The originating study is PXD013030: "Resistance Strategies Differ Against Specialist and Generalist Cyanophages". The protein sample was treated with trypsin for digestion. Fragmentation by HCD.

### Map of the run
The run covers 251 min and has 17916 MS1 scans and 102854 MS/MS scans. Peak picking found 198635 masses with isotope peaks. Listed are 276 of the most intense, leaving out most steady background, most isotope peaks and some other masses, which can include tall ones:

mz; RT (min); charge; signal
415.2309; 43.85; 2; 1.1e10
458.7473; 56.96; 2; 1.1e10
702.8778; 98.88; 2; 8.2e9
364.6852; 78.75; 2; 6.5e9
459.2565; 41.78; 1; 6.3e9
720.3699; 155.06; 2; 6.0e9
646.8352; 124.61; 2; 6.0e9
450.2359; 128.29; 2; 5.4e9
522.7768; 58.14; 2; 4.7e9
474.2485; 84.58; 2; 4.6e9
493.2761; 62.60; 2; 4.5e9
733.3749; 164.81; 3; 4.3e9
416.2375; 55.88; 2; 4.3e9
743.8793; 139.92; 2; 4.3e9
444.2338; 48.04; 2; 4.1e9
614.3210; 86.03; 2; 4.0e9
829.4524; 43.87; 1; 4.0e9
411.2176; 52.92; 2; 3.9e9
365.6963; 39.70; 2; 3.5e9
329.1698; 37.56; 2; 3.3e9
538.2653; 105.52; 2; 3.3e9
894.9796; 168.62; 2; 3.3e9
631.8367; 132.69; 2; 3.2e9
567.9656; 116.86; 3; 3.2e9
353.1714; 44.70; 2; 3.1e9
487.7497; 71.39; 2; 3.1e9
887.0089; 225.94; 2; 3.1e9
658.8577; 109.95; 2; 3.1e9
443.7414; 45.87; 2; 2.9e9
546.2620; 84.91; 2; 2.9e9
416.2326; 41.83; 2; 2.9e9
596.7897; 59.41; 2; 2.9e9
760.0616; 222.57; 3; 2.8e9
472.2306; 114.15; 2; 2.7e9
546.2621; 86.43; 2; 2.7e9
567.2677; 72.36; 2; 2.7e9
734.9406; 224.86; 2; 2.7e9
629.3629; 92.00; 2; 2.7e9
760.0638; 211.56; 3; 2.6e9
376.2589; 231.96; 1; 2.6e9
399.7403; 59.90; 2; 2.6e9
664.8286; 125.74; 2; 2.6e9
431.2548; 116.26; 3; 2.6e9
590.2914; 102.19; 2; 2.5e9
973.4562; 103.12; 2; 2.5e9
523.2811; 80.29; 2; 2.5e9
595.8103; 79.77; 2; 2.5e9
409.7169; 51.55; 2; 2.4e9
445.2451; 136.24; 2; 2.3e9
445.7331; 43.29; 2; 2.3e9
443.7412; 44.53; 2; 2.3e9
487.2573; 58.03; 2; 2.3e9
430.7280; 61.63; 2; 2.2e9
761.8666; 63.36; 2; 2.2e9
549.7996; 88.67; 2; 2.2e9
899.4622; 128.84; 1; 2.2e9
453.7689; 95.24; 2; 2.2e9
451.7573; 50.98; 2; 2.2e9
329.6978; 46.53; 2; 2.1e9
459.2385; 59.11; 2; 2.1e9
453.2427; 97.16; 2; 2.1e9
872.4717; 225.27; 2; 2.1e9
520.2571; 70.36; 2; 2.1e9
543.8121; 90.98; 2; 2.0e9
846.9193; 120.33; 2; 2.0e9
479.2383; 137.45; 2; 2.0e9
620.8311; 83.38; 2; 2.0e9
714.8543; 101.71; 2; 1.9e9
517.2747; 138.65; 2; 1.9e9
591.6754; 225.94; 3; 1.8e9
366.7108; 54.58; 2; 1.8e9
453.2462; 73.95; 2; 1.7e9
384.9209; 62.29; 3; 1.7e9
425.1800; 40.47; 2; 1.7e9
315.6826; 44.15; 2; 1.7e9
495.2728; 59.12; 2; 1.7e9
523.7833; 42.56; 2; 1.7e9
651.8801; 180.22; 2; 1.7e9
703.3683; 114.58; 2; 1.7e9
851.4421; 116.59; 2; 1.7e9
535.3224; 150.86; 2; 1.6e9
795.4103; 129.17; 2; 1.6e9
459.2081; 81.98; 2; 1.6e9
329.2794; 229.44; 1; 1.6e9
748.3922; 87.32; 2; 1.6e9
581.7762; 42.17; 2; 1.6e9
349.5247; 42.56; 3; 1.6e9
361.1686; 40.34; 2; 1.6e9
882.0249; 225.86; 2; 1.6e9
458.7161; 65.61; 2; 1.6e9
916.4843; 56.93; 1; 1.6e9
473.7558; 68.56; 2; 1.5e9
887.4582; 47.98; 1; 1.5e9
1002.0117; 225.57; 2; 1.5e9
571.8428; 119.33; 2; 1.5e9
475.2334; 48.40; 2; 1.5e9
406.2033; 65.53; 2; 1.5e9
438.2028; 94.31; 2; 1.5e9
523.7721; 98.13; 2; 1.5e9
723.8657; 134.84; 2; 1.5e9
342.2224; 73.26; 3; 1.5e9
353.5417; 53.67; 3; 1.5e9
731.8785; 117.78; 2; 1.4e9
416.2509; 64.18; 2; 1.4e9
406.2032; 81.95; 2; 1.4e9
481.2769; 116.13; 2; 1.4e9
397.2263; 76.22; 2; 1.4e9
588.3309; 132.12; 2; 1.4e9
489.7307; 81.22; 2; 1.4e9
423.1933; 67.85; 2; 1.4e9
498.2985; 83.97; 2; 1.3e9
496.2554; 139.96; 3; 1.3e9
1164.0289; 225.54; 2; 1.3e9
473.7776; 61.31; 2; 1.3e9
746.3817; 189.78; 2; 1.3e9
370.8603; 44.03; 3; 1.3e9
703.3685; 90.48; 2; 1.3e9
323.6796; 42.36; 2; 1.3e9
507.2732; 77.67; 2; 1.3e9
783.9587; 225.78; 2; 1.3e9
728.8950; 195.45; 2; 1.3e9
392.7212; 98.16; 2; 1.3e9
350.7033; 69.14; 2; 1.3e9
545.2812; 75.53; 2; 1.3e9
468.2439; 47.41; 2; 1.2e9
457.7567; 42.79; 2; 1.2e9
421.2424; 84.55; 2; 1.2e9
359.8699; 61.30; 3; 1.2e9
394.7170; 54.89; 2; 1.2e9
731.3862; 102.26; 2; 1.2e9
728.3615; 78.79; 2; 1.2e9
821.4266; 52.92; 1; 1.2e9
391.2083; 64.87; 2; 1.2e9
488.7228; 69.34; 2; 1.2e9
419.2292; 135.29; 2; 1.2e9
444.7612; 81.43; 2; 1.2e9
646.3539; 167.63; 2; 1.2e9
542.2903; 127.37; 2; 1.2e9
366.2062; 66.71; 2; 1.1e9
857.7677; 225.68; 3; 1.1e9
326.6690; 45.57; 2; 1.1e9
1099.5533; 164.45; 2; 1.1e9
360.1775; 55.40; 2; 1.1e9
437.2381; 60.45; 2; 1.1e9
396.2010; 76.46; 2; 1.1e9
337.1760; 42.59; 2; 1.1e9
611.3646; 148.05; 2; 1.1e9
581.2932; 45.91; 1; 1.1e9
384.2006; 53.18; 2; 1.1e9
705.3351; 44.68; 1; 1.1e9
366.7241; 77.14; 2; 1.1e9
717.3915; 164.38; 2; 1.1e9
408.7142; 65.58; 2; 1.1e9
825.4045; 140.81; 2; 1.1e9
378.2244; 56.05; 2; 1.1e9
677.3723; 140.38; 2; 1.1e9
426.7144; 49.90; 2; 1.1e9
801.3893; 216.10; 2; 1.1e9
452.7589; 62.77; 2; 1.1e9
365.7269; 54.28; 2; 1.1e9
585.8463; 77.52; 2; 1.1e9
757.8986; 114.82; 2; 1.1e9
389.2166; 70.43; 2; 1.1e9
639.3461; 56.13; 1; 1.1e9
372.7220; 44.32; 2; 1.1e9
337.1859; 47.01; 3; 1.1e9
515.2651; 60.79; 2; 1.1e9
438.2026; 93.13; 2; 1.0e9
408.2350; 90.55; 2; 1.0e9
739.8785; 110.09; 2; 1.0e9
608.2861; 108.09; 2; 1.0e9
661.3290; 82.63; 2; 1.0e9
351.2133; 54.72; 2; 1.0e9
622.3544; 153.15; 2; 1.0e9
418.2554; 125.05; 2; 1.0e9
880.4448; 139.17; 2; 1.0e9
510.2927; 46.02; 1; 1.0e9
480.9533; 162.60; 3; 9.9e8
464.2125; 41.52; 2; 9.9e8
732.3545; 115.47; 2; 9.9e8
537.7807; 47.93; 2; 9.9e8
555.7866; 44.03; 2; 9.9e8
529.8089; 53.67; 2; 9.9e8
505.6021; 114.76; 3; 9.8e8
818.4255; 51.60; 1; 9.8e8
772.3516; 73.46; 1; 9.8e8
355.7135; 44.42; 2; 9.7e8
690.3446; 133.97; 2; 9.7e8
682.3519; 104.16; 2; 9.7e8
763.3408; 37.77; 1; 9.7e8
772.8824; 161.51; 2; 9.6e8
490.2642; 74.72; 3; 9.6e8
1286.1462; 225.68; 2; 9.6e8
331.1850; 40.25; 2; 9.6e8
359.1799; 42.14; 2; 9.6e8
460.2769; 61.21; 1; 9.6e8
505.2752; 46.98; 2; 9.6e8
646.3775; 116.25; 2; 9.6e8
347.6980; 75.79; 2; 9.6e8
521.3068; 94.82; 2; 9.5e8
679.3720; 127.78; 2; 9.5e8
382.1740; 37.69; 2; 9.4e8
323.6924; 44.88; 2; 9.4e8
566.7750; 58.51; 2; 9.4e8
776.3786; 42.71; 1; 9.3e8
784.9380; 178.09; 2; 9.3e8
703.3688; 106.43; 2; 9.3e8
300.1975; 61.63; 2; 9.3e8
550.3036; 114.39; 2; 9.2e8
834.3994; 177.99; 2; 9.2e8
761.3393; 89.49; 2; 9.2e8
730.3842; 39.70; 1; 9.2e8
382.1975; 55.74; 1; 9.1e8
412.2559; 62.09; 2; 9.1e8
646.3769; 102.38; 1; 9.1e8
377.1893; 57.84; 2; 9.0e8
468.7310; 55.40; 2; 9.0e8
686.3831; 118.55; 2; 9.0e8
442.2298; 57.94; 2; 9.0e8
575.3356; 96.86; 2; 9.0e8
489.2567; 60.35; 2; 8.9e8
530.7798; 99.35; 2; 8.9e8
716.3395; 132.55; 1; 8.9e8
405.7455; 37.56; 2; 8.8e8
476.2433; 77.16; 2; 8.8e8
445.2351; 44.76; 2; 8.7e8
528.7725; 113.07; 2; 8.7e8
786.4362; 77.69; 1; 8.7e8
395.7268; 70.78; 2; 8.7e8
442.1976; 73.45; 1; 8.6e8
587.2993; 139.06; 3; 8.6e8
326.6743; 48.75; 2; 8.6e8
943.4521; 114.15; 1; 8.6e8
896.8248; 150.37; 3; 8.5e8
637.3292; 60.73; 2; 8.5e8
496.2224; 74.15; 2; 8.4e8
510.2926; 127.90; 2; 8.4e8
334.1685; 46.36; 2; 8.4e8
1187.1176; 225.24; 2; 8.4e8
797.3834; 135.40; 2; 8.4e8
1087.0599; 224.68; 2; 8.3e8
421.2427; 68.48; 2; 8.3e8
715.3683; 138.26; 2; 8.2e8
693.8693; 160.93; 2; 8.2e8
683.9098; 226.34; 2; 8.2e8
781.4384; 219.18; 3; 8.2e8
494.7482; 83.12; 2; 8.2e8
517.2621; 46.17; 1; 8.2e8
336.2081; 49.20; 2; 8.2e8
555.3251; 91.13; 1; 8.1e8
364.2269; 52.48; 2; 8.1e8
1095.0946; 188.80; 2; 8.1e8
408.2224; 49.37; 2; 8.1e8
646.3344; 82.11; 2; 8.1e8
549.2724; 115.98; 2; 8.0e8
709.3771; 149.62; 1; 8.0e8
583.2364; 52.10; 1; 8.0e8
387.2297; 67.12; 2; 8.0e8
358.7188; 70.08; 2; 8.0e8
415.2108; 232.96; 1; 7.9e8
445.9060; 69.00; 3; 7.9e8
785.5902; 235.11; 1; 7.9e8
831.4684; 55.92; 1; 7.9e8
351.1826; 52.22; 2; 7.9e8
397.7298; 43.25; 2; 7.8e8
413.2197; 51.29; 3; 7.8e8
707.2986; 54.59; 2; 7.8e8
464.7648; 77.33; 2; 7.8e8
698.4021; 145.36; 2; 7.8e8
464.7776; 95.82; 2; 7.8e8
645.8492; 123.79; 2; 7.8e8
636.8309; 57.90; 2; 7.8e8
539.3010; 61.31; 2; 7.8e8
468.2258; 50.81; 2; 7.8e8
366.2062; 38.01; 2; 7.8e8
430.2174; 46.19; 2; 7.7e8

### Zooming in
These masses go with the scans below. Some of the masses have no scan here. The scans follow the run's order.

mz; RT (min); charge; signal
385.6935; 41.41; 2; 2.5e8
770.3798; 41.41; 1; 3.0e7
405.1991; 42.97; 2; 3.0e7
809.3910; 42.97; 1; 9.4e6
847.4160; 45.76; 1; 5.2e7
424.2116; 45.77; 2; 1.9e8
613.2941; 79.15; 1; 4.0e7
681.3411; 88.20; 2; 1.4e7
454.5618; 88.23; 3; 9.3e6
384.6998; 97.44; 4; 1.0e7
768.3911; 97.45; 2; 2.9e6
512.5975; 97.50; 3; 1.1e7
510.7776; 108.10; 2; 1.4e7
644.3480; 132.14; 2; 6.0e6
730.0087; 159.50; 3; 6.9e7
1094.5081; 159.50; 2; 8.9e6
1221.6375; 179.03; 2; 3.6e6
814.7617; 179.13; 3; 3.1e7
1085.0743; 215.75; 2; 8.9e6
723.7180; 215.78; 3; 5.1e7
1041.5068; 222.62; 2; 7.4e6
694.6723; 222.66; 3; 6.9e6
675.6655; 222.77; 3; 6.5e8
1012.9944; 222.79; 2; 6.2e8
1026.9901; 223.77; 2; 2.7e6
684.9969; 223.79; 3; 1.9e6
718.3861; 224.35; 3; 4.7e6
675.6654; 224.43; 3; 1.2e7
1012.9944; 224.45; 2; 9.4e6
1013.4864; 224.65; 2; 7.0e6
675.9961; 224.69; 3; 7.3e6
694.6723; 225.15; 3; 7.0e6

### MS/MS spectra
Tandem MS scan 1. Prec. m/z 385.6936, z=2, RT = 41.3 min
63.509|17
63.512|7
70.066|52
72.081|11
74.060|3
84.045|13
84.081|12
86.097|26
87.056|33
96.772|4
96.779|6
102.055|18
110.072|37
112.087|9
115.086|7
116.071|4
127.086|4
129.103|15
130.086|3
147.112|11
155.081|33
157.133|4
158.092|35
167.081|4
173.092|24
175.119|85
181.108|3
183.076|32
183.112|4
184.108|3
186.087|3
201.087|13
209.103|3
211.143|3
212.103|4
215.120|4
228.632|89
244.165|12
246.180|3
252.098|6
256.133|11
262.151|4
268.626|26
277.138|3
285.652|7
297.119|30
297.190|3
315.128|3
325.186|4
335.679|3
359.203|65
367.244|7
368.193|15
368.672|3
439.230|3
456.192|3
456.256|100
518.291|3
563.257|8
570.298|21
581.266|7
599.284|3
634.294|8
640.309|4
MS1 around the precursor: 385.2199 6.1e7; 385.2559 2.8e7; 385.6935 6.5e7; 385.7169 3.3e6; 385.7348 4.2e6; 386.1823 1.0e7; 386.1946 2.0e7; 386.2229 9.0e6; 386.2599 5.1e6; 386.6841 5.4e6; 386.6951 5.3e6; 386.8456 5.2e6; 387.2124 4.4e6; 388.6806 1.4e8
Hits:
* EANPPSR: 90%
Interpreted peaks:
mz,ion
175.119,y1
262.151,y2
359.203,y3
456.256,y4
228.632,y4^2+
570.298,y5
285.652,y5^2+
201.087,b2
315.128,b3
158.092,y1-NH3
439.230,y4-NH3
277.138,y5-NH3^2+
183.076,b2-H2O
297.119,b3-H2O
102.055,a1
173.092,a2
184.108,internal-NP-CO
186.087,internal-AN
212.103,internal-NP
70.066,imm. P
84.045,imm. E-H2O
87.056,imm. N
112.087,imm. R-NH3

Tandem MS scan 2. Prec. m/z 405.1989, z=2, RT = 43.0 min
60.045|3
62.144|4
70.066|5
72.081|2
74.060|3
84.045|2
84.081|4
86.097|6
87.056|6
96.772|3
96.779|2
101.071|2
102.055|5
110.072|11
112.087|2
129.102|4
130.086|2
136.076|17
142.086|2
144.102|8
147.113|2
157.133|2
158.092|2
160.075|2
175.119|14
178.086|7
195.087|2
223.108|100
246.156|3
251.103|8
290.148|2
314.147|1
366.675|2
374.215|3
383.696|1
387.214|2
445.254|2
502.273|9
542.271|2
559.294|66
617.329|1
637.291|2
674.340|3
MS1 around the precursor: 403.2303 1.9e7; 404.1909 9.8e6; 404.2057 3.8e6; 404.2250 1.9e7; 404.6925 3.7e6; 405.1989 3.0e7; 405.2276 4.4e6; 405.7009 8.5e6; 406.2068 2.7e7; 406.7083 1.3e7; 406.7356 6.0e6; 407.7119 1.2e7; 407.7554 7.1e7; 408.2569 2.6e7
Hits:
* SYGGAQAR: 99%
Interpreted peaks:
mz,ion
175.119,y1
246.156,y2
374.215,y3
445.254,y4
502.273,y5
559.294,y6
251.103,b2
158.092,y1-NH3
542.271,y6-NH3
60.045,a1
223.108,a2
314.147,internal-GGAQ
84.045,imm. Q-NH3
101.071,imm. Q
112.087,imm. R-NH3
136.076,imm. Y

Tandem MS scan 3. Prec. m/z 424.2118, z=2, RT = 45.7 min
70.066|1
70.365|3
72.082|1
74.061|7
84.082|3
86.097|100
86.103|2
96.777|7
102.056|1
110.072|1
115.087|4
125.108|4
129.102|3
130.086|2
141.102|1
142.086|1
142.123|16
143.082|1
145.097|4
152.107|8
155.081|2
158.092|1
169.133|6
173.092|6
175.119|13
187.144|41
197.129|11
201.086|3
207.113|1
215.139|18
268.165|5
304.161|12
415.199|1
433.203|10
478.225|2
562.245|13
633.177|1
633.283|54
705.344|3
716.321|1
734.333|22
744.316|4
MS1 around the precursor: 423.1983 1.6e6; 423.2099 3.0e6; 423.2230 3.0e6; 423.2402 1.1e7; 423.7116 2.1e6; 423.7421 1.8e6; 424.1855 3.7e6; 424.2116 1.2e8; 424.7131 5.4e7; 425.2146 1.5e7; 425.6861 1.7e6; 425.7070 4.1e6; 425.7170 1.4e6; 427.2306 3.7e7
Hits:
* LTAEEER: 99%
Interpreted peaks:
mz,ion
175.119,y1
304.161,y2
433.203,y3
562.245,y4
633.283,y5
734.333,y6
215.139,b2
158.092,y1-NH3
716.321,y6-H2O
197.129,b2-H2O
268.165,b3-H2O
187.144,a2
145.097,internal-TA-CO
155.081,internal-TA-H2O
173.092,internal-TA
201.086,internal-AE
74.061,imm. T
86.097,imm. L/I
102.056,imm. E

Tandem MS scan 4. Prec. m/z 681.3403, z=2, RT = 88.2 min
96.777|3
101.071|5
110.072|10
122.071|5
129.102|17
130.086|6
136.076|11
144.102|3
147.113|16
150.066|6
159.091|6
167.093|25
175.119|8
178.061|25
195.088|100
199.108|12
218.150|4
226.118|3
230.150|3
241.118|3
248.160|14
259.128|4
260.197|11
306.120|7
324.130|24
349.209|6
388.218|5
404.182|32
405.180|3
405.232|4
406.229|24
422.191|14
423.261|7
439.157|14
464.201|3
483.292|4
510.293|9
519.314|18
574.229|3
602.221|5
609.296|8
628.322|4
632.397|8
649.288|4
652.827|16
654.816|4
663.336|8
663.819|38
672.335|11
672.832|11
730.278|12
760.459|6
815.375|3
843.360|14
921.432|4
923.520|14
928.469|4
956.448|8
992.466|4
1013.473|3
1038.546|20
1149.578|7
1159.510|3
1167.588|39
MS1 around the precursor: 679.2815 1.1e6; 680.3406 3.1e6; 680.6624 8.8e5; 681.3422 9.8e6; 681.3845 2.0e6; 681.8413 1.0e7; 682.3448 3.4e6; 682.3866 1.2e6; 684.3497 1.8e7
Hits:
* GHEDYQILGTTK: 99%
Interpreted peaks:
mz,ion
147.113,y1
248.160,y2
349.209,y3
406.229,y4
519.314,y5
632.397,y6
760.459,y7
923.520,y8
1038.546,y9
1167.588,y10
652.827,y11^2+
195.088,b2
324.130,b3
439.157,b4
602.221,b5
730.278,b6
843.360,b7
956.448,b8
1013.473,b9
129.102,y1-H2O
130.086,y1-NH3
230.150,y2-H2O
388.218,y4-H2O
1149.578,y10-H2O
306.120,b3-H2O
167.093,a2
574.229,a5
672.335,precursor-H2O^2+
101.071,imm. Q
110.072,imm. H
136.076,imm. Y
672.832,precursor-H2O^2+ 13C

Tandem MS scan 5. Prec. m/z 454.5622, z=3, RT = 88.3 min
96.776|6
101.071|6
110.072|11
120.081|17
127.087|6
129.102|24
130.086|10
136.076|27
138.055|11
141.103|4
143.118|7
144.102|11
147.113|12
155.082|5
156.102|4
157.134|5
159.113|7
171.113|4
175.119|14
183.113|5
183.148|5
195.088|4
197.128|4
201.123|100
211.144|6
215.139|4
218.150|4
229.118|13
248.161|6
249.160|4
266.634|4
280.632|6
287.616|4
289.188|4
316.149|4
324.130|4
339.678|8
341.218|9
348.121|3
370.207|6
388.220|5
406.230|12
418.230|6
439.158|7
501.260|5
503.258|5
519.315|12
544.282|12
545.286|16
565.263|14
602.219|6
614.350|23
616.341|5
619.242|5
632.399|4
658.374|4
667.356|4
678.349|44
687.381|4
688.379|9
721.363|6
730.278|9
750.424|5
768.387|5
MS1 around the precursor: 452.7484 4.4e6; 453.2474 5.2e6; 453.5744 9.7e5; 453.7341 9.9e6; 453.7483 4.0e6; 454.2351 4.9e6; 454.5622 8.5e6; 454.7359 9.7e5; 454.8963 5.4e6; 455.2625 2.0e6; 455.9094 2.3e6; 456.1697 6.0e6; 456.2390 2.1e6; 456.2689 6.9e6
The same neutral mass as scan 4, at another charge and at about the same time. The peaks in common include scan 4's b4, b5, b6, y1, y2, y4, y5 and y6.
Hits:
* GHEDYQILGTTK: 99%
Interpreted peaks:
mz,ion
147.113,y1
248.161,y2
406.230,y4
519.315,y5
632.399,y6
195.088,b2
324.130,b3
439.158,b4
602.219,b5
730.278,b6
129.102,y1-H2O
130.086,y1-NH3
388.220,y4-H2O
101.071,imm. Q
110.072,imm. H
136.076,imm. Y

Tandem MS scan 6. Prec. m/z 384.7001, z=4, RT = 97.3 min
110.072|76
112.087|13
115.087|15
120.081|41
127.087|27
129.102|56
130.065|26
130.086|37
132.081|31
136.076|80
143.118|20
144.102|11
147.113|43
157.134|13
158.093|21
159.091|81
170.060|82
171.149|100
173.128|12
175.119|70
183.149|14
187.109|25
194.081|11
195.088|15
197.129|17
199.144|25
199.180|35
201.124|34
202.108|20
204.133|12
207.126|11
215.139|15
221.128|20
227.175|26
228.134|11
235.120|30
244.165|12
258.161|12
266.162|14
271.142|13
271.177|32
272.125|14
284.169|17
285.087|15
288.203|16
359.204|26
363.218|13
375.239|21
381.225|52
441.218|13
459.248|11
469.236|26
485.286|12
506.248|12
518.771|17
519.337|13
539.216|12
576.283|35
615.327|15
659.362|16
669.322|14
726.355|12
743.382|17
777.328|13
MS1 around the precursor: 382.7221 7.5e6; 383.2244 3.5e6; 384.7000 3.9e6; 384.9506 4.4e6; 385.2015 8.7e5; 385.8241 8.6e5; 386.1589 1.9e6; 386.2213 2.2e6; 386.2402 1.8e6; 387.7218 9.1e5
Hits:
* VVWDVGHQAYPHK: 99%
Interpreted peaks:
mz,ion
147.113,y1
284.169,y2
381.225,y3
615.327,y5
743.382,y6
469.236,y8^2+
518.771,y9^2+
576.283,y10^2+
669.322,y11^2+
199.144,b2
129.102,y1-H2O
130.086,y1-NH3
266.162,y2-H2O
726.355,y6-NH3
171.149,a2
272.125,internal-DVG
110.072,imm. H
136.076,imm. Y
159.091,imm. W

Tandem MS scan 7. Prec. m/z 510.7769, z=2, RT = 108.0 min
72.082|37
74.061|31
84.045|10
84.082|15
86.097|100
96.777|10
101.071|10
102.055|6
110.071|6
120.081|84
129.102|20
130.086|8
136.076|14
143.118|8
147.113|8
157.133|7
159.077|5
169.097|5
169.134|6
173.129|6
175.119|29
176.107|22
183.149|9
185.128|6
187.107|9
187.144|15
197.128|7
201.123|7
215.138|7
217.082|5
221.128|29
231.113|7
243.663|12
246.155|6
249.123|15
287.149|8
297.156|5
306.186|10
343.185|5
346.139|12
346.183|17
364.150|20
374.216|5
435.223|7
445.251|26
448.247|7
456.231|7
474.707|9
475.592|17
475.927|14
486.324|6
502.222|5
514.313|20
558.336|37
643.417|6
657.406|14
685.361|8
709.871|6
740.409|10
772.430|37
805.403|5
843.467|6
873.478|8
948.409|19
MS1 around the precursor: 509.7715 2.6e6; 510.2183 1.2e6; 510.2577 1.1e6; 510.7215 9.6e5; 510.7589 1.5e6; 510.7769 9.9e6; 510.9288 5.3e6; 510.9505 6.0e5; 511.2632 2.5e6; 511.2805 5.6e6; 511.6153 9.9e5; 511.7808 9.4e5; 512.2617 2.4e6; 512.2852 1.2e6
Hits:
* FTDVLVGNR: 99%
Interpreted peaks:
mz,ion
175.119,y1
346.183,y3
445.251,y4
558.336,y5
657.406,y6
772.430,y7
873.478,y8
249.123,b2
364.150,b3
231.113,b2-H2O
346.139,b3-H2O
221.128,a2
217.082,internal-TD
72.082,imm. V
74.061,imm. T
86.097,imm. L/I
120.081,imm. F

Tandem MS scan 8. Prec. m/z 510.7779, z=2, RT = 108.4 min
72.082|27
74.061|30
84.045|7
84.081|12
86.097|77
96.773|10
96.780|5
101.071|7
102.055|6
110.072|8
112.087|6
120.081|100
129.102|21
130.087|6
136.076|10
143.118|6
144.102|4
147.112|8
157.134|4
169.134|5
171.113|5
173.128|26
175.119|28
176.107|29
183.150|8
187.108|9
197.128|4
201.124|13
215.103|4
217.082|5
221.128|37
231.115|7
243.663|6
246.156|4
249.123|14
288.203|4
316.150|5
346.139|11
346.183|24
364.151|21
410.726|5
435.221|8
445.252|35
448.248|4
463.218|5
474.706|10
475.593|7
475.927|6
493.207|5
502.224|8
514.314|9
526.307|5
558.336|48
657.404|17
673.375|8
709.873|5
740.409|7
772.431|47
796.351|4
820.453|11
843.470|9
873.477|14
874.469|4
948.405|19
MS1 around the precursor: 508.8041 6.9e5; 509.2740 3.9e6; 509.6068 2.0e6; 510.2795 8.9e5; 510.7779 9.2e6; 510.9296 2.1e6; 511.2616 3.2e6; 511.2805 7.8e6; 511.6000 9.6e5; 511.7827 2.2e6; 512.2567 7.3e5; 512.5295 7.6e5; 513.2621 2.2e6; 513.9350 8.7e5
The same precursor as scan 7 and at about the same time. Shared peaks include that scan's b3, y1, y3, y4, y5, y6, y7 and y8.
Hits:
* FTDVLVGNR: 99%
Interpreted peaks:
mz,ion
175.119,y1
346.183,y3
445.252,y4
558.336,y5
657.404,y6
772.431,y7
873.477,y8
249.123,b2
364.151,b3
463.218,b4
231.115,b2-H2O
346.139,b3-H2O
221.128,a2
435.221,a4
187.108,internal-DV-CO
215.103,internal-DV
217.082,internal-TD
316.150,internal-TDV
72.082,imm. V
74.061,imm. T
86.097,imm. L/I
112.087,imm. R-NH3
120.081,imm. F

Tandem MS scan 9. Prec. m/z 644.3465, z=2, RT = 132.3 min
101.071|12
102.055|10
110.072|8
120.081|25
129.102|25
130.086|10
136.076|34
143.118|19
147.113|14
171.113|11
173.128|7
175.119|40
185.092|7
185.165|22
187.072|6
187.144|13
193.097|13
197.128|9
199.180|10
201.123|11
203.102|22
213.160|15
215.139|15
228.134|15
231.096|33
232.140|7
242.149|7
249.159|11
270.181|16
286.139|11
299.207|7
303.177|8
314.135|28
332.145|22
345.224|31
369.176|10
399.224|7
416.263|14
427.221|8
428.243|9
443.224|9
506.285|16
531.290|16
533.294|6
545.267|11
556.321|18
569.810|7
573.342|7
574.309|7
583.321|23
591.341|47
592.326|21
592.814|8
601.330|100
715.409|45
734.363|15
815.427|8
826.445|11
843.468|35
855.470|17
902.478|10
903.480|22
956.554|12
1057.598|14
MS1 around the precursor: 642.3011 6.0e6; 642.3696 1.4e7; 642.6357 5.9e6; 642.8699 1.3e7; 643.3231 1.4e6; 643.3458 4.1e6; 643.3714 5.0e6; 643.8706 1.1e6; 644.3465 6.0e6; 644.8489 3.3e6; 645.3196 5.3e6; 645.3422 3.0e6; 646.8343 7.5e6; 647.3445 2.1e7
Hits:
* TETLQAIDLAGR: 99%
Interpreted peaks:
mz,ion
175.119,y1
232.140,y2
303.177,y3
416.263,y4
531.290,y5
715.409,y7
843.468,y8
956.554,y9
1057.598,y10
231.096,b2
332.145,b3
826.445,y8-NH3
314.135,b3-H2O
427.221,b4-H2O
203.102,a2
242.149,internal-LAG
101.071,imm. Q
102.055,imm. E

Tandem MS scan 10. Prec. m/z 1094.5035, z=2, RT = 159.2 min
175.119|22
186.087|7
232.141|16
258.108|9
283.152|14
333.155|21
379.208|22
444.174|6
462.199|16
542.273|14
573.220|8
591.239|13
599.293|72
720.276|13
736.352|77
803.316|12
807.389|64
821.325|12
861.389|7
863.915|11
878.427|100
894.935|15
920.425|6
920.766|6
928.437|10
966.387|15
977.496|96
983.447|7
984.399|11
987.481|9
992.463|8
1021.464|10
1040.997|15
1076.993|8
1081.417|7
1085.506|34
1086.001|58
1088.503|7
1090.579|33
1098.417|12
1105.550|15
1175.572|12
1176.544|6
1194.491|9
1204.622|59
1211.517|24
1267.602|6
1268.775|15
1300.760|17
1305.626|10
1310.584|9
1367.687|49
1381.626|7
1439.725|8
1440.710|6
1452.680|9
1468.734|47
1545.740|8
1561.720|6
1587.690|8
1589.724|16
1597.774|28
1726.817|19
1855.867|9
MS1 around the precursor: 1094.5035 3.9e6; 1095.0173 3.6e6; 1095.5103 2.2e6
Hits:
* FGQEEETYNIVAAHGYFGR: 90%
Interpreted peaks:
mz,ion
175.119,y1
232.141,y2
379.208,y3
542.273,y4
599.293,y5
736.352,y6
807.389,y7
878.427,y8
977.496,y9
1090.579,y10
1204.622,y11
1367.687,y12
1468.734,y13
1597.774,y14
1726.817,y15
863.915,y15^2+
1855.867,y16
928.437,y16^2+
992.463,y17^2+
333.155,b3
462.199,b4
591.239,b5
720.276,b6
821.325,b7
984.399,b8
1211.517,b10
1310.584,b11
1381.626,b12
1589.724,b14
803.316,b7-H2O
966.387,b8-H2O
1081.417,b9-NH3
1194.491,b10-NH3
1561.720,a14
1085.506,precursor-H2O^2+
1086.001,precursor-NH3^2+
186.087,internal-GQ
258.108,internal-QE
444.174,internal-GQEE

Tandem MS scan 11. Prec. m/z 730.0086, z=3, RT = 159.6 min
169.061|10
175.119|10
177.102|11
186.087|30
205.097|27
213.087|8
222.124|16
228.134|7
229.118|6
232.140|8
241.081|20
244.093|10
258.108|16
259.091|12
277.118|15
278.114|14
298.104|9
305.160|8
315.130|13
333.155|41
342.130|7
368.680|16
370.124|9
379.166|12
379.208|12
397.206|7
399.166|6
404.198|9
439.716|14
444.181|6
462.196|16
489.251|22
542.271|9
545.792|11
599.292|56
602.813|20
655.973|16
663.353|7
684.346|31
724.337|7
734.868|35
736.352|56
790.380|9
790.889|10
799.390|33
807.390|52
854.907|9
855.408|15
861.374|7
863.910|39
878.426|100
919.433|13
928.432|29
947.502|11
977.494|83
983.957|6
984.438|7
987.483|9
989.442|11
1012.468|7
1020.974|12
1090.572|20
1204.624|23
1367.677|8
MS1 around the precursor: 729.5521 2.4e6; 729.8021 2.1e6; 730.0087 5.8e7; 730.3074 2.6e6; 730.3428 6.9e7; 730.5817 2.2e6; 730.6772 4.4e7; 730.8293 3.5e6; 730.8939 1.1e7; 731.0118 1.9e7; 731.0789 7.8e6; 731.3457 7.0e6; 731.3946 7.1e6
Same neutral mass as scan 10, at another charge and at about the same time. Shared peaks include that scan's y7, y8, y9, y10, y11, y12, y15^2+ and y16^2+.
Hits:
* FGQEEETYNIVAAHGYFGR: 99%
Interpreted peaks:
mz,ion
175.119,y1
232.140,y2
379.208,y3
542.271,y4
599.292,y5
736.352,y6
368.680,y6^2+
807.390,y7
404.198,y7^2+
878.426,y8
439.716,y8^2+
977.494,y9
489.251,y9^2+
1090.572,y10
545.792,y10^2+
1204.624,y11
602.813,y11^2+
1367.677,y12
684.346,y12^2+
734.868,y13^2+
799.390,y14^2+
863.910,y15^2+
928.432,y16^2+
1020.974,y18^2+
205.097,b2
333.155,b3
462.196,b4
790.380,y14-H2O^2+
854.907,y15-H2O^2+
919.433,y16-H2O^2+
983.957,y17-NH3^2+
1012.468,y18-NH3^2+
177.102,a2
305.160,a3
724.337,precursor-NH3^3+
186.087,internal-GQ
228.134,internal-NI
241.081,internal-EE-H2O
258.108,internal-QE
259.091,internal-EE
278.114,internal-YN
315.130,internal-GQE
855.408,y15-H2O^2+ 13C

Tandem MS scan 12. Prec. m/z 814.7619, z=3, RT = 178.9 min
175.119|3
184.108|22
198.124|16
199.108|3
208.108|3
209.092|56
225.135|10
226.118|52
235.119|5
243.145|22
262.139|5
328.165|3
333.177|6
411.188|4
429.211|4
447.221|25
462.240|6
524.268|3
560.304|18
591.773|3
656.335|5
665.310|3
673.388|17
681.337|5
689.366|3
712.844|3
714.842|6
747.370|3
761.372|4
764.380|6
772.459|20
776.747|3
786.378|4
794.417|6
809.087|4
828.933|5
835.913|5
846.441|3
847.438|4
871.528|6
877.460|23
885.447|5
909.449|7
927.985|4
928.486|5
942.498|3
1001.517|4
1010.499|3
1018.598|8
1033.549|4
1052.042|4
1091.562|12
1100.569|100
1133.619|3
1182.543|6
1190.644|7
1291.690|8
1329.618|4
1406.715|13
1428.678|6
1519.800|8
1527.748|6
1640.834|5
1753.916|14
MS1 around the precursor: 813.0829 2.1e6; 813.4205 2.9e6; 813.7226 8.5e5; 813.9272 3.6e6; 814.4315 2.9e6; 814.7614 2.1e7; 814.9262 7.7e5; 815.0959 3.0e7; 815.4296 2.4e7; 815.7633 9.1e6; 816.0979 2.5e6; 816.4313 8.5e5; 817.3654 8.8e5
Hits: not identified

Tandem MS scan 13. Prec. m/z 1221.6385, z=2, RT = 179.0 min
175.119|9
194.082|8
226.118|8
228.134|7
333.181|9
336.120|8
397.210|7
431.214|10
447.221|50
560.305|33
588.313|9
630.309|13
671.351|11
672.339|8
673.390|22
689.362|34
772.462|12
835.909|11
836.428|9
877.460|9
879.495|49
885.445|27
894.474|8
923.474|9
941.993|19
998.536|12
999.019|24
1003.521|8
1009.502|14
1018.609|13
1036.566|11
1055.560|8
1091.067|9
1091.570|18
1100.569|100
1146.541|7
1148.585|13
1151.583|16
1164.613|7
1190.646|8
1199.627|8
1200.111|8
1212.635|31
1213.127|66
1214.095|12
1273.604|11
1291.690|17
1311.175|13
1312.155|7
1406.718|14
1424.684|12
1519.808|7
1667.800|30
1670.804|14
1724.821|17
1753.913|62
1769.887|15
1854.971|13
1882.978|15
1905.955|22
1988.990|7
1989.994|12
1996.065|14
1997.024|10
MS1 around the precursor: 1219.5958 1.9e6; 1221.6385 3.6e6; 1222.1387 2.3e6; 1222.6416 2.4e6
Hits: no reliable match

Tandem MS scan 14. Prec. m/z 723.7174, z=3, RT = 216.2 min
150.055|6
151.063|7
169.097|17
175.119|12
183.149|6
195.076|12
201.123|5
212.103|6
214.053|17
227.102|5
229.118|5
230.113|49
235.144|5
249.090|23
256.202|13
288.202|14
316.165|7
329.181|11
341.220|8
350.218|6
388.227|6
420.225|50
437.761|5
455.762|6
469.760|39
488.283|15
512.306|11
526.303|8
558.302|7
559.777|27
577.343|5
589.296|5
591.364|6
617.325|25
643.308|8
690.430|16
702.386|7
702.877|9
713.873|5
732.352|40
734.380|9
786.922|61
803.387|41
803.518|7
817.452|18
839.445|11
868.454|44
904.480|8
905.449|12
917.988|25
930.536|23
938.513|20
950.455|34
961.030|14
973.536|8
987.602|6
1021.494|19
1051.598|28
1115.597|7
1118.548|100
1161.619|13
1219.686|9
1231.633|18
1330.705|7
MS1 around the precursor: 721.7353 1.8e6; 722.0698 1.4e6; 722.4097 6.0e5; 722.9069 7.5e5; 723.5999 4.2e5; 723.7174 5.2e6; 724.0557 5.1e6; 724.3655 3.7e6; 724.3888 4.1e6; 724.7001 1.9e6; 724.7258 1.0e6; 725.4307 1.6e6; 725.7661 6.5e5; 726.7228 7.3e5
Hits:
* TM(ox)LNLLHVLPAFADEAELR: 99%
Interpreted peaks:
mz,ion
175.119,y1
288.202,y2
488.283,y4
617.325,y5
732.352,y6
803.387,y7
950.455,y8
1021.494,y9
1118.548,y10
559.777,y10^2+
1231.633,y11
1330.705,y12
734.380,y13^2+
904.480,y16^2+
961.030,y17^2+
249.090,b2
589.296,b5
702.386,b6
839.445,b7
420.225,b7^2+
938.513,b8
469.760,b8^2+
1051.598,b9
526.303,b9^2+
1219.686,b11
987.602,b9-CH4SO
169.097,internal-PA
316.165,internal-PAF
341.220,internal-LNL
350.218,internal-LHV

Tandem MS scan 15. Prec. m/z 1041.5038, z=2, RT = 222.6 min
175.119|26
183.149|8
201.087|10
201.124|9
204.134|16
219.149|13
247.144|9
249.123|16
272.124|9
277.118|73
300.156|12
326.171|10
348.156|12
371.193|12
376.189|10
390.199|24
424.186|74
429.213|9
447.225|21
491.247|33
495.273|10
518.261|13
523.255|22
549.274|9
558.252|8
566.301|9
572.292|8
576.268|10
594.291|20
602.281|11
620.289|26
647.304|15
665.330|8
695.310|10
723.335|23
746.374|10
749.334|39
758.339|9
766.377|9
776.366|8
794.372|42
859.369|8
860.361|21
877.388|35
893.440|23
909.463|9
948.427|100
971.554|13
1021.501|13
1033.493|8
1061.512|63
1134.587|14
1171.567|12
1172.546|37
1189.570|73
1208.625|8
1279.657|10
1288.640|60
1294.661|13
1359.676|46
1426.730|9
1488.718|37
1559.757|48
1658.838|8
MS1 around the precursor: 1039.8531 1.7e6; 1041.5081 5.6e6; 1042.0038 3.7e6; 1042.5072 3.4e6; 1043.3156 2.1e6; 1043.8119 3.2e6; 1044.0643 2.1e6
Hits:
* FEFVAEAVQLAQEETGEK(cam): 65%
* FEFVAEAVQLAQEETGE(cam)K: 10%
Interpreted peaks under the best match:
mz,ion
204.134,y1
390.199,y3
491.247,y4
620.289,y5
749.334,y6
877.388,y7
948.427,y8
1061.512,y9
1189.570,y10
1288.640,y11
1359.676,y12
1488.718,y13
1559.757,y14
1658.838,y15
277.118,b2
424.186,b3
523.255,b4
594.291,b5
723.335,b6
794.372,b7
893.440,b8
1021.501,b9
1134.587,b10
602.281,y5-H2O
860.361,y7-NH3
1171.567,y10-H2O
1172.546,y10-NH3
776.366,b7-H2O
249.123,a2
566.301,a5
766.377,a7
201.087,internal-AE
219.149,internal-FV-CO
247.144,internal-FV
272.124,internal-AEA
300.156,internal-VAE
371.193,internal-VAEA
376.189,internal-EFV
447.225,internal-EFVA

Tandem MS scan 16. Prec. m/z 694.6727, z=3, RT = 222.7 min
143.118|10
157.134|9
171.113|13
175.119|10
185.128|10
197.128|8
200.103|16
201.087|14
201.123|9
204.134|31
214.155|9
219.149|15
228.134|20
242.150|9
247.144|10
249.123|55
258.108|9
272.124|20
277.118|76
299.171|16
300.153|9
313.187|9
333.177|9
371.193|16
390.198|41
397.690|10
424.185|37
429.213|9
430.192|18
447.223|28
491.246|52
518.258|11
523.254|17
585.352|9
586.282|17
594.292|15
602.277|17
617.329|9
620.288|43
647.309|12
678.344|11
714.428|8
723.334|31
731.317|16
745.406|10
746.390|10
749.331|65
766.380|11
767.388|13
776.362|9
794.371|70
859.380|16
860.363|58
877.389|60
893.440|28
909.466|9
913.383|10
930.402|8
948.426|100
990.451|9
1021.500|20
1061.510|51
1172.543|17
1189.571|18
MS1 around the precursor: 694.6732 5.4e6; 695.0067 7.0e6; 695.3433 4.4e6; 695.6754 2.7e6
Hits:
* FEFVAEAVQLAQEETGEK(cam): 70%
Interpreted peaks:
mz,ion
204.134,y1
333.177,y2
390.198,y3
491.246,y4
620.288,y5
749.331,y6
877.389,y7
948.426,y8
1061.510,y9
1189.571,y10
277.118,b2
424.185,b3
523.254,b4
594.292,b5
723.334,b6
794.371,b7
893.440,b8
1021.500,b9
602.277,y5-H2O
731.317,y6-H2O
859.380,y7-H2O
860.363,y7-NH3
430.192,y7-H2O^2+
1172.543,y10-NH3
586.282,y10-H2O^2+
776.362,b7-H2O
249.123,a2
766.380,a7
143.118,internal-VA-CO
157.134,internal-LA-CO
171.113,internal-VA
185.128,internal-LA
200.103,internal-AQ
201.087,internal-AE
214.155,internal-QL-CO
219.149,internal-FV-CO
228.134,internal-VQ
242.150,internal-QL
247.144,internal-FV
258.108,internal-QE
272.124,internal-AEA
299.171,internal-AVQ
300.153,internal-VAE
313.187,internal-QLA
371.193,internal-VAEA
447.223,internal-EFVA

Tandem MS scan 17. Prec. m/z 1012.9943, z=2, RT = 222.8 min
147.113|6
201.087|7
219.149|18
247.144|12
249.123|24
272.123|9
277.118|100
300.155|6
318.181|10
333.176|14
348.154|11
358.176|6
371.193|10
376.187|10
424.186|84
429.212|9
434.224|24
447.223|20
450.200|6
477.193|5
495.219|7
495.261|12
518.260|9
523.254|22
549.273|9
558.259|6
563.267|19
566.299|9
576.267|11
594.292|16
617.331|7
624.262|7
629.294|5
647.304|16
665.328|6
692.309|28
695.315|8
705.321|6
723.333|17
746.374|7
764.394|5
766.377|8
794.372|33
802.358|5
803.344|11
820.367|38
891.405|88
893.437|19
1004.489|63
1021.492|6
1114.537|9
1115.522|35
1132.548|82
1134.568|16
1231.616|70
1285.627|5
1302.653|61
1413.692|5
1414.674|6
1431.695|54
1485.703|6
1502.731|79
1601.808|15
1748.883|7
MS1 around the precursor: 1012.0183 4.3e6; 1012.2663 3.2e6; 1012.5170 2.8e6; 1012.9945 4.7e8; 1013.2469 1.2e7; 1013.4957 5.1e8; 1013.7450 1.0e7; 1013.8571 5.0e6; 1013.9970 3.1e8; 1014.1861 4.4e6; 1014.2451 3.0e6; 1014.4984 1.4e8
Hits:
* FEFVAEAVQLAQEETGEK: 99%
Interpreted peaks:
mz,ion
147.113,y1
333.176,y3
434.224,y4
563.267,y5
692.309,y6
820.367,y7
891.405,y8
1004.489,y9
1132.548,y10
1231.616,y11
1302.653,y12
1431.695,y13
1502.731,y14
1601.808,y15
1748.883,y16
277.118,b2
424.186,b3
523.254,b4
594.292,b5
723.333,b6
794.372,b7
893.437,b8
1021.492,b9
802.358,y7-H2O
803.344,y7-NH3
1114.537,y10-H2O
1115.522,y10-NH3
558.259,y10-NH3^2+
1285.627,y12-NH3
1413.692,y13-H2O
1414.674,y13-NH3
1485.703,y14-NH3
705.321,b6-H2O
249.123,a2
495.261,a4
566.299,a5
766.377,a7
201.087,internal-AE
219.149,internal-FV-CO
247.144,internal-FV
272.123,internal-AEA
300.155,internal-VAE
318.181,internal-FVA
358.176,internal-EFV-H2O
371.193,internal-VAEA
376.187,internal-EFV
447.223,internal-EFVA

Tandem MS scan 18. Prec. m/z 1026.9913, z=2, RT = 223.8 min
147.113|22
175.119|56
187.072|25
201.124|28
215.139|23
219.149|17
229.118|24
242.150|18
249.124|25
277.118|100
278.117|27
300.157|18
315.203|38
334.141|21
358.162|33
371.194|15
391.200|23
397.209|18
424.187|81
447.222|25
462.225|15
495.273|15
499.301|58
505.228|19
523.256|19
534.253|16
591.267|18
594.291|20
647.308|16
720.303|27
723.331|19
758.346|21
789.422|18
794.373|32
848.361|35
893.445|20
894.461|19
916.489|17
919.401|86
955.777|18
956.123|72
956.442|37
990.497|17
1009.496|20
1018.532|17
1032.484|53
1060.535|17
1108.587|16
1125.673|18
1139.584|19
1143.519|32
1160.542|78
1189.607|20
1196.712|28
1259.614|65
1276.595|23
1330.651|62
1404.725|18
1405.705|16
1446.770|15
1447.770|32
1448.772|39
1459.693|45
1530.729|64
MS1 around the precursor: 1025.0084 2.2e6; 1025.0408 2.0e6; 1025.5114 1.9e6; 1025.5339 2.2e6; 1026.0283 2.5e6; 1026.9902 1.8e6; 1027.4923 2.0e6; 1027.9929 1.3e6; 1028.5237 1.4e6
Compared with scan 17, this peptide measures about 27.99 Da heavier. The peaks in common include scan 17's b2, b3, b4, b5, b6, b7, b8 and y1. Moved by the same mass: that scan's y5 to 591.267, y6 to 720.303, y7 to 848.361, y8 to 919.401, y9 to 1032.484.
Hits:
* FEFVAEAVQLAQEET(fo)GEK: 85%
Interpreted peaks:
mz,ion
147.113,y1
591.267,y5
720.303,y6
848.361,y7
919.401,y8
1032.484,y9
1160.542,y10
1259.614,y11
1330.651,y12
1459.693,y13
1530.729,y14
277.118,b2
424.187,b3
523.256,b4
594.291,b5
723.331,b6
794.373,b7
893.445,b8
1143.519,y10-NH3
249.124,a2
187.072,internal-T(fo)G
242.150,internal-QL
300.157,internal-VAE
371.194,internal-VAEA
447.222,internal-EFVA

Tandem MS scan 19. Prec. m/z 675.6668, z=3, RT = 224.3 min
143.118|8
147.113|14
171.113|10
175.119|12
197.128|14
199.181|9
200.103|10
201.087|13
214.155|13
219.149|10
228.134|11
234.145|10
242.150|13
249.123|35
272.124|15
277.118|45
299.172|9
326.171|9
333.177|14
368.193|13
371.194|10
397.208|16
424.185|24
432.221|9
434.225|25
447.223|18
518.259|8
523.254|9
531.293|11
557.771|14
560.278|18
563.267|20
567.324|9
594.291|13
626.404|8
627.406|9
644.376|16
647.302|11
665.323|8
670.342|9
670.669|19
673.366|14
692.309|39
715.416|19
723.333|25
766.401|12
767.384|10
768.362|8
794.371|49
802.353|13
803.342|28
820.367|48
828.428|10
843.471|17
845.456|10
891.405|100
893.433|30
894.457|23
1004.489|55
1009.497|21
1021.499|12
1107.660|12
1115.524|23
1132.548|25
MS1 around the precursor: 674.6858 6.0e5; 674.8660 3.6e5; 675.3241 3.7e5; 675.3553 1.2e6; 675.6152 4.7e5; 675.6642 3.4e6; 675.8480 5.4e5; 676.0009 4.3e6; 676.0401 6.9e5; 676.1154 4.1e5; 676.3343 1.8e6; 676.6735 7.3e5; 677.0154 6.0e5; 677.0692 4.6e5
The same neutral mass as scan 17, in a different charge state. Recurring here: scan 17's y3, y4, y5, y6, y7, y8, y9 and y10.
Hits:
* FEFVAEAVQLAQEETGEK: 99%
Interpreted peaks:
mz,ion
147.113,y1
333.177,y3
434.225,y4
563.267,y5
692.309,y6
820.367,y7
891.405,y8
1004.489,y9
1132.548,y10
277.118,b2
424.185,b3
523.254,b4
594.291,b5
723.333,b6
794.371,b7
893.433,b8
1021.499,b9
802.353,y7-H2O
803.342,y7-NH3
1115.524,y10-NH3
557.771,y10-H2O^2+
249.123,a2
143.118,internal-VA-CO
171.113,internal-VA
200.103,internal-AQ
201.087,internal-AE
214.155,internal-QL-CO
228.134,internal-VQ
242.150,internal-QL
272.124,internal-AEA
299.172,internal-AVQ
371.194,internal-VAEA
447.223,internal-EFVA

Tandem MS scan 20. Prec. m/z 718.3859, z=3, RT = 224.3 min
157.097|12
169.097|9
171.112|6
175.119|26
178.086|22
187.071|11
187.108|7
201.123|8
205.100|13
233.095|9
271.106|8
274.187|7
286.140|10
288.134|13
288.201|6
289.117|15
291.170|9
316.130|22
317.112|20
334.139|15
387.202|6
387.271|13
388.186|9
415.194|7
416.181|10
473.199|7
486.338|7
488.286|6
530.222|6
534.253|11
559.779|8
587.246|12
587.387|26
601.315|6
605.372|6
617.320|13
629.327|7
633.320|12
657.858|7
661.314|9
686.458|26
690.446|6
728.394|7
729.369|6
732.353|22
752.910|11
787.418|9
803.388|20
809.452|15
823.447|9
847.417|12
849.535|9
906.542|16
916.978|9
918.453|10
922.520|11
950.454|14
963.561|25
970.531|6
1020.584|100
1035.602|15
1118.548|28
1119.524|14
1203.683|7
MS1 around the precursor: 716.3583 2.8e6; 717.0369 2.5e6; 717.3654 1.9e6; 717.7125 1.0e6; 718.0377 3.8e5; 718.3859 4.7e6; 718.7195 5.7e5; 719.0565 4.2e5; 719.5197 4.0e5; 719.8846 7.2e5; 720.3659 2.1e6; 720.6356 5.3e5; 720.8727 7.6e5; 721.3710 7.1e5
Against scan 14, the neutral mass is about 15.99 Da lighter. Shared peaks include that scan's y2, y4, y5, y6, y7, y8, y10 and y10^2+. Moved by the same mass: that scan's b2 to 233.095, b7 to 823.447, b8 to 922.520, b9 to 1035.602, b11 to 1203.683.
Hits:
* TMLNLLHVLPAFADEAELR: 99%
Interpreted peaks:
mz,ion
175.119,y1
288.201,y2
488.286,y4
617.320,y5
732.353,y6
803.388,y7
950.454,y8
1118.548,y10
559.779,y10^2+
233.095,b2
823.447,b7
922.520,b8
1035.602,b9
1203.683,b11
205.100,a2
334.139,internal-FAD
387.202,internal-PAFA

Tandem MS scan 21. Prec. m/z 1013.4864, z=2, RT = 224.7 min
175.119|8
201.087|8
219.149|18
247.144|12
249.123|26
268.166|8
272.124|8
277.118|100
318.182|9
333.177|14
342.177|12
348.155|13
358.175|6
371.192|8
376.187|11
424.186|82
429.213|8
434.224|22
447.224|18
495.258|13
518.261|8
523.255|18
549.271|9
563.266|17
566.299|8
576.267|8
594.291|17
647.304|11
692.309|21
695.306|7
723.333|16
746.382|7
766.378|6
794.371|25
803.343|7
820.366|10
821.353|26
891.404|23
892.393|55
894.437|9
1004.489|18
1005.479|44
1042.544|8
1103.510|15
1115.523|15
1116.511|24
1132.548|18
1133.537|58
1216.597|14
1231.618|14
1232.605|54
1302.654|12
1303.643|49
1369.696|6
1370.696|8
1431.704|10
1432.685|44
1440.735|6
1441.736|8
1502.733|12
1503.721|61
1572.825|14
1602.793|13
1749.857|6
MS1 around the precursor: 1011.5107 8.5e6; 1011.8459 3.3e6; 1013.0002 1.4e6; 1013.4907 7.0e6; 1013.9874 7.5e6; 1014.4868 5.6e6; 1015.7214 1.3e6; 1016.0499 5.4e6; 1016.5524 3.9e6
Relative to scan 19, the neutral mass is about 0.98 Da heavier. Recurring here: that scan's b4, b5, b6, b7, y3, y4, y5 and y6. Shifted by that mass: that scan's y7 to 821.353, y8 to 892.393, y9 to 1005.479, y10 to 1133.537.
Hits:
* FEFVAEAVQLAQ(deam)EETGEK: 95%
Interpreted peaks:
mz,ion
333.177,y3
434.224,y4
563.266,y5
692.309,y6
821.353,y7
892.393,y8
1005.479,y9
1133.537,y10
1232.605,y11
1303.643,y12
1432.685,y13
1503.721,y14
1602.793,y15
1749.857,y16
277.118,b2
424.186,b3
523.255,b4
594.291,b5
723.333,b6
794.371,b7
803.343,y7-H2O
1115.523,y10-H2O
1116.511,y10-NH3
249.123,a2
495.258,a4
566.299,a5
766.378,a7
1004.489,precursor-H2O^2+
201.087,internal-AE
219.149,internal-FV-CO
247.144,internal-FV
272.124,internal-AEA
318.182,internal-FVA
358.175,internal-EFV-H2O
371.192,internal-VAEA
376.187,internal-EFV
447.224,internal-EFVA

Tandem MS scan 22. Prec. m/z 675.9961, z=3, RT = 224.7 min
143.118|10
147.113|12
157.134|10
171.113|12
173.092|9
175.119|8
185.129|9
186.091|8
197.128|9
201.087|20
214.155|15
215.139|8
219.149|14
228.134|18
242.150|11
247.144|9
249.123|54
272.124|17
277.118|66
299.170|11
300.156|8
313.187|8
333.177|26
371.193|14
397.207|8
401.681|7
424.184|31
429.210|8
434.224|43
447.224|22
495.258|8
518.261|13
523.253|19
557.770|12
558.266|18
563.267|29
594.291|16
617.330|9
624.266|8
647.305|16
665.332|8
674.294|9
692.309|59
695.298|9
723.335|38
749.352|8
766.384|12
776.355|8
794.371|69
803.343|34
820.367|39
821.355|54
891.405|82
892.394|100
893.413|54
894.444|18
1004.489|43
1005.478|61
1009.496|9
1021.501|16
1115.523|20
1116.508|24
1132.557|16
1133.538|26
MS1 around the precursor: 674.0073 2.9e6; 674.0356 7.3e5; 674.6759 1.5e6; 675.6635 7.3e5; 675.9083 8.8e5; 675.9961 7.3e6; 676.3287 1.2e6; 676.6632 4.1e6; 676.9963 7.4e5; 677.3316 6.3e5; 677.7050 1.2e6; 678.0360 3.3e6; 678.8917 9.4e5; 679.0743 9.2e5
Hits:
* FEFVAEAVQLAQEETGEK picked at isotope +1: 45%
* FEFVAEAVQLAQ(deam)EETGEK: 35%
Interpreted peaks under the best match:
mz,ion
147.113,y1
333.177,y3
434.224,y4
563.267,y5
692.309,y6
820.367,y7
891.405,y8
1004.489,y9
1132.557,y10
277.118,b2
424.184,b3
523.253,b4
594.291,b5
723.335,b6
794.371,b7
1021.501,b9
674.294,y6-H2O
803.343,y7-NH3
401.681,y7-H2O^2+
1115.523,y10-NH3
557.770,y10-H2O^2+
558.266,y10-NH3^2+
776.355,b7-H2O
249.123,a2
495.258,a4
143.118,internal-VA-CO
157.134,internal-LA-CO
171.113,internal-VA
173.092,internal-AE-CO
185.129,internal-LA
201.087,internal-AE
214.155,internal-QL-CO
219.149,internal-FV-CO
228.134,internal-VQ
242.150,internal-QL
247.144,internal-FV
272.124,internal-AEA
299.170,internal-AVQ
300.156,internal-VAE
313.187,internal-QLA
371.193,internal-VAEA
447.224,internal-EFVA

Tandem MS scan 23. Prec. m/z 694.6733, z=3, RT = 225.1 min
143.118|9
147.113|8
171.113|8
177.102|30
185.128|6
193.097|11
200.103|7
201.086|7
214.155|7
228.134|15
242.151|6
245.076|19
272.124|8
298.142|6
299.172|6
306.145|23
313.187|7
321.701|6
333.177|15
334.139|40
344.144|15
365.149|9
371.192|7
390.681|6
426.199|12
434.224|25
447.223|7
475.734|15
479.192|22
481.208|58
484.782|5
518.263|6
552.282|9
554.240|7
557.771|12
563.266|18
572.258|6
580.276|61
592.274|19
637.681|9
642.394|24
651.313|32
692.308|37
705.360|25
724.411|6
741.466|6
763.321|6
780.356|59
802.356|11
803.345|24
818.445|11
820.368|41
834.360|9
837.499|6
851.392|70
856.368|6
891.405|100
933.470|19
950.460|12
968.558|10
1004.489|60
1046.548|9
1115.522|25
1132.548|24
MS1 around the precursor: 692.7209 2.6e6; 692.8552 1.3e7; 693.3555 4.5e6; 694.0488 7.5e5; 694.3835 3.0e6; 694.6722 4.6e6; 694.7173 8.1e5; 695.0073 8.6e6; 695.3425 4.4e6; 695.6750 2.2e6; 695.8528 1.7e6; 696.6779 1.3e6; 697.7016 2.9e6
Relative to scan 19, the neutral mass is about 57.02 Da heavier. The peaks in common include that scan's y3, y4, y5, y6, y7, y8, y9 and y10. Moved by the same mass: that scan's b2 to 334.139, b3 to 481.208, b4 to 580.276, b5 to 651.313, b6 to 780.356.
Hits:
* (cam)-FEFVAEAVQLAQEETGEK: 70%
Interpreted peaks:
mz,ion
147.113,y1
333.177,y3
434.224,y4
563.266,y5
692.308,y6
820.368,y7
891.405,y8
1004.489,y9
1132.548,y10
334.139,b2
481.208,b3
580.276,b4
651.313,b5
780.356,b6
851.392,b7
950.460,b8
802.356,y7-H2O
803.345,y7-NH3
1115.522,y10-NH3
557.771,y10-H2O^2+
177.102,a1
306.145,a2
552.282,a4
143.118,internal-VA-CO
171.113,internal-VA
185.128,internal-LA
200.103,internal-AQ
201.086,internal-AE
214.155,internal-QL-CO
228.134,internal-VQ
242.151,internal-QL
272.124,internal-AEA
299.172,internal-AVQ
313.187,internal-QLA
371.192,internal-VAEA
447.223,internal-EFVA

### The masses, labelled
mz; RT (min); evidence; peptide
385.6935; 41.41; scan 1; EANPPSR
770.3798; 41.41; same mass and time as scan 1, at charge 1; EANPPSR
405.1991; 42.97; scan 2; SYGGAQAR
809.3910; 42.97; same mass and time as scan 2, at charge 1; SYGGAQAR
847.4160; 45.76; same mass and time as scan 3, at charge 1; LTAEEER
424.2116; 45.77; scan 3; LTAEEER
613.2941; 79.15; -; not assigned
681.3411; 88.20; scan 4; GHEDYQILGTTK
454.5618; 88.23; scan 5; GHEDYQILGTTK
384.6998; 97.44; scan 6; VVWDVGHQAYPHK
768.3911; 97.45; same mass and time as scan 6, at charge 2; VVWDVGHQAYPHK
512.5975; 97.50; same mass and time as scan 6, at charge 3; VVWDVGHQAYPHK
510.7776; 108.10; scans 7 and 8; FTDVLVGNR
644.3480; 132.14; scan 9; TETLQAIDLAGR
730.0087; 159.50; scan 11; FGQEEETYNIVAAHGYFGR
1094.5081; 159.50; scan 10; FGQEEETYNIVAAHGYFGR
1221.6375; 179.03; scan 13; not assigned
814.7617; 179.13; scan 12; not assigned
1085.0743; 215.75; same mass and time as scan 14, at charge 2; TM(ox)LNLLHVLPAFADEAELR
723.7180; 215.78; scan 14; TM(ox)LNLLHVLPAFADEAELR
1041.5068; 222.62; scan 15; FEFVAEAVQLAQEETGEK(cam) (uncertain)
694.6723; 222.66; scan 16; FEFVAEAVQLAQEETGEK(cam) (uncertain)
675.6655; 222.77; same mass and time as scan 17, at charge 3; FEFVAEAVQLAQEETGEK
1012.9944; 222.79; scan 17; FEFVAEAVQLAQEETGEK
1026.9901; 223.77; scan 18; FEFVAEAVQLAQEET(fo)GEK
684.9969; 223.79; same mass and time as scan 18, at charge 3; FEFVAEAVQLAQEET(fo)GEK
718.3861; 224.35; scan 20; TMLNLLHVLPAFADEAELR
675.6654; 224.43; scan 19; FEFVAEAVQLAQEETGEK
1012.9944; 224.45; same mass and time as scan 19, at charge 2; FEFVAEAVQLAQEETGEK
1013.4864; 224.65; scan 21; FEFVAEAVQLAQ(deam)EETGEK
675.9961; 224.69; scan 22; FEFVAEAVQLAQEETGEK picked at isotope +1 (only a guess)
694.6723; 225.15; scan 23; (cam)-FEFVAEAVQLAQEETGEK (uncertain)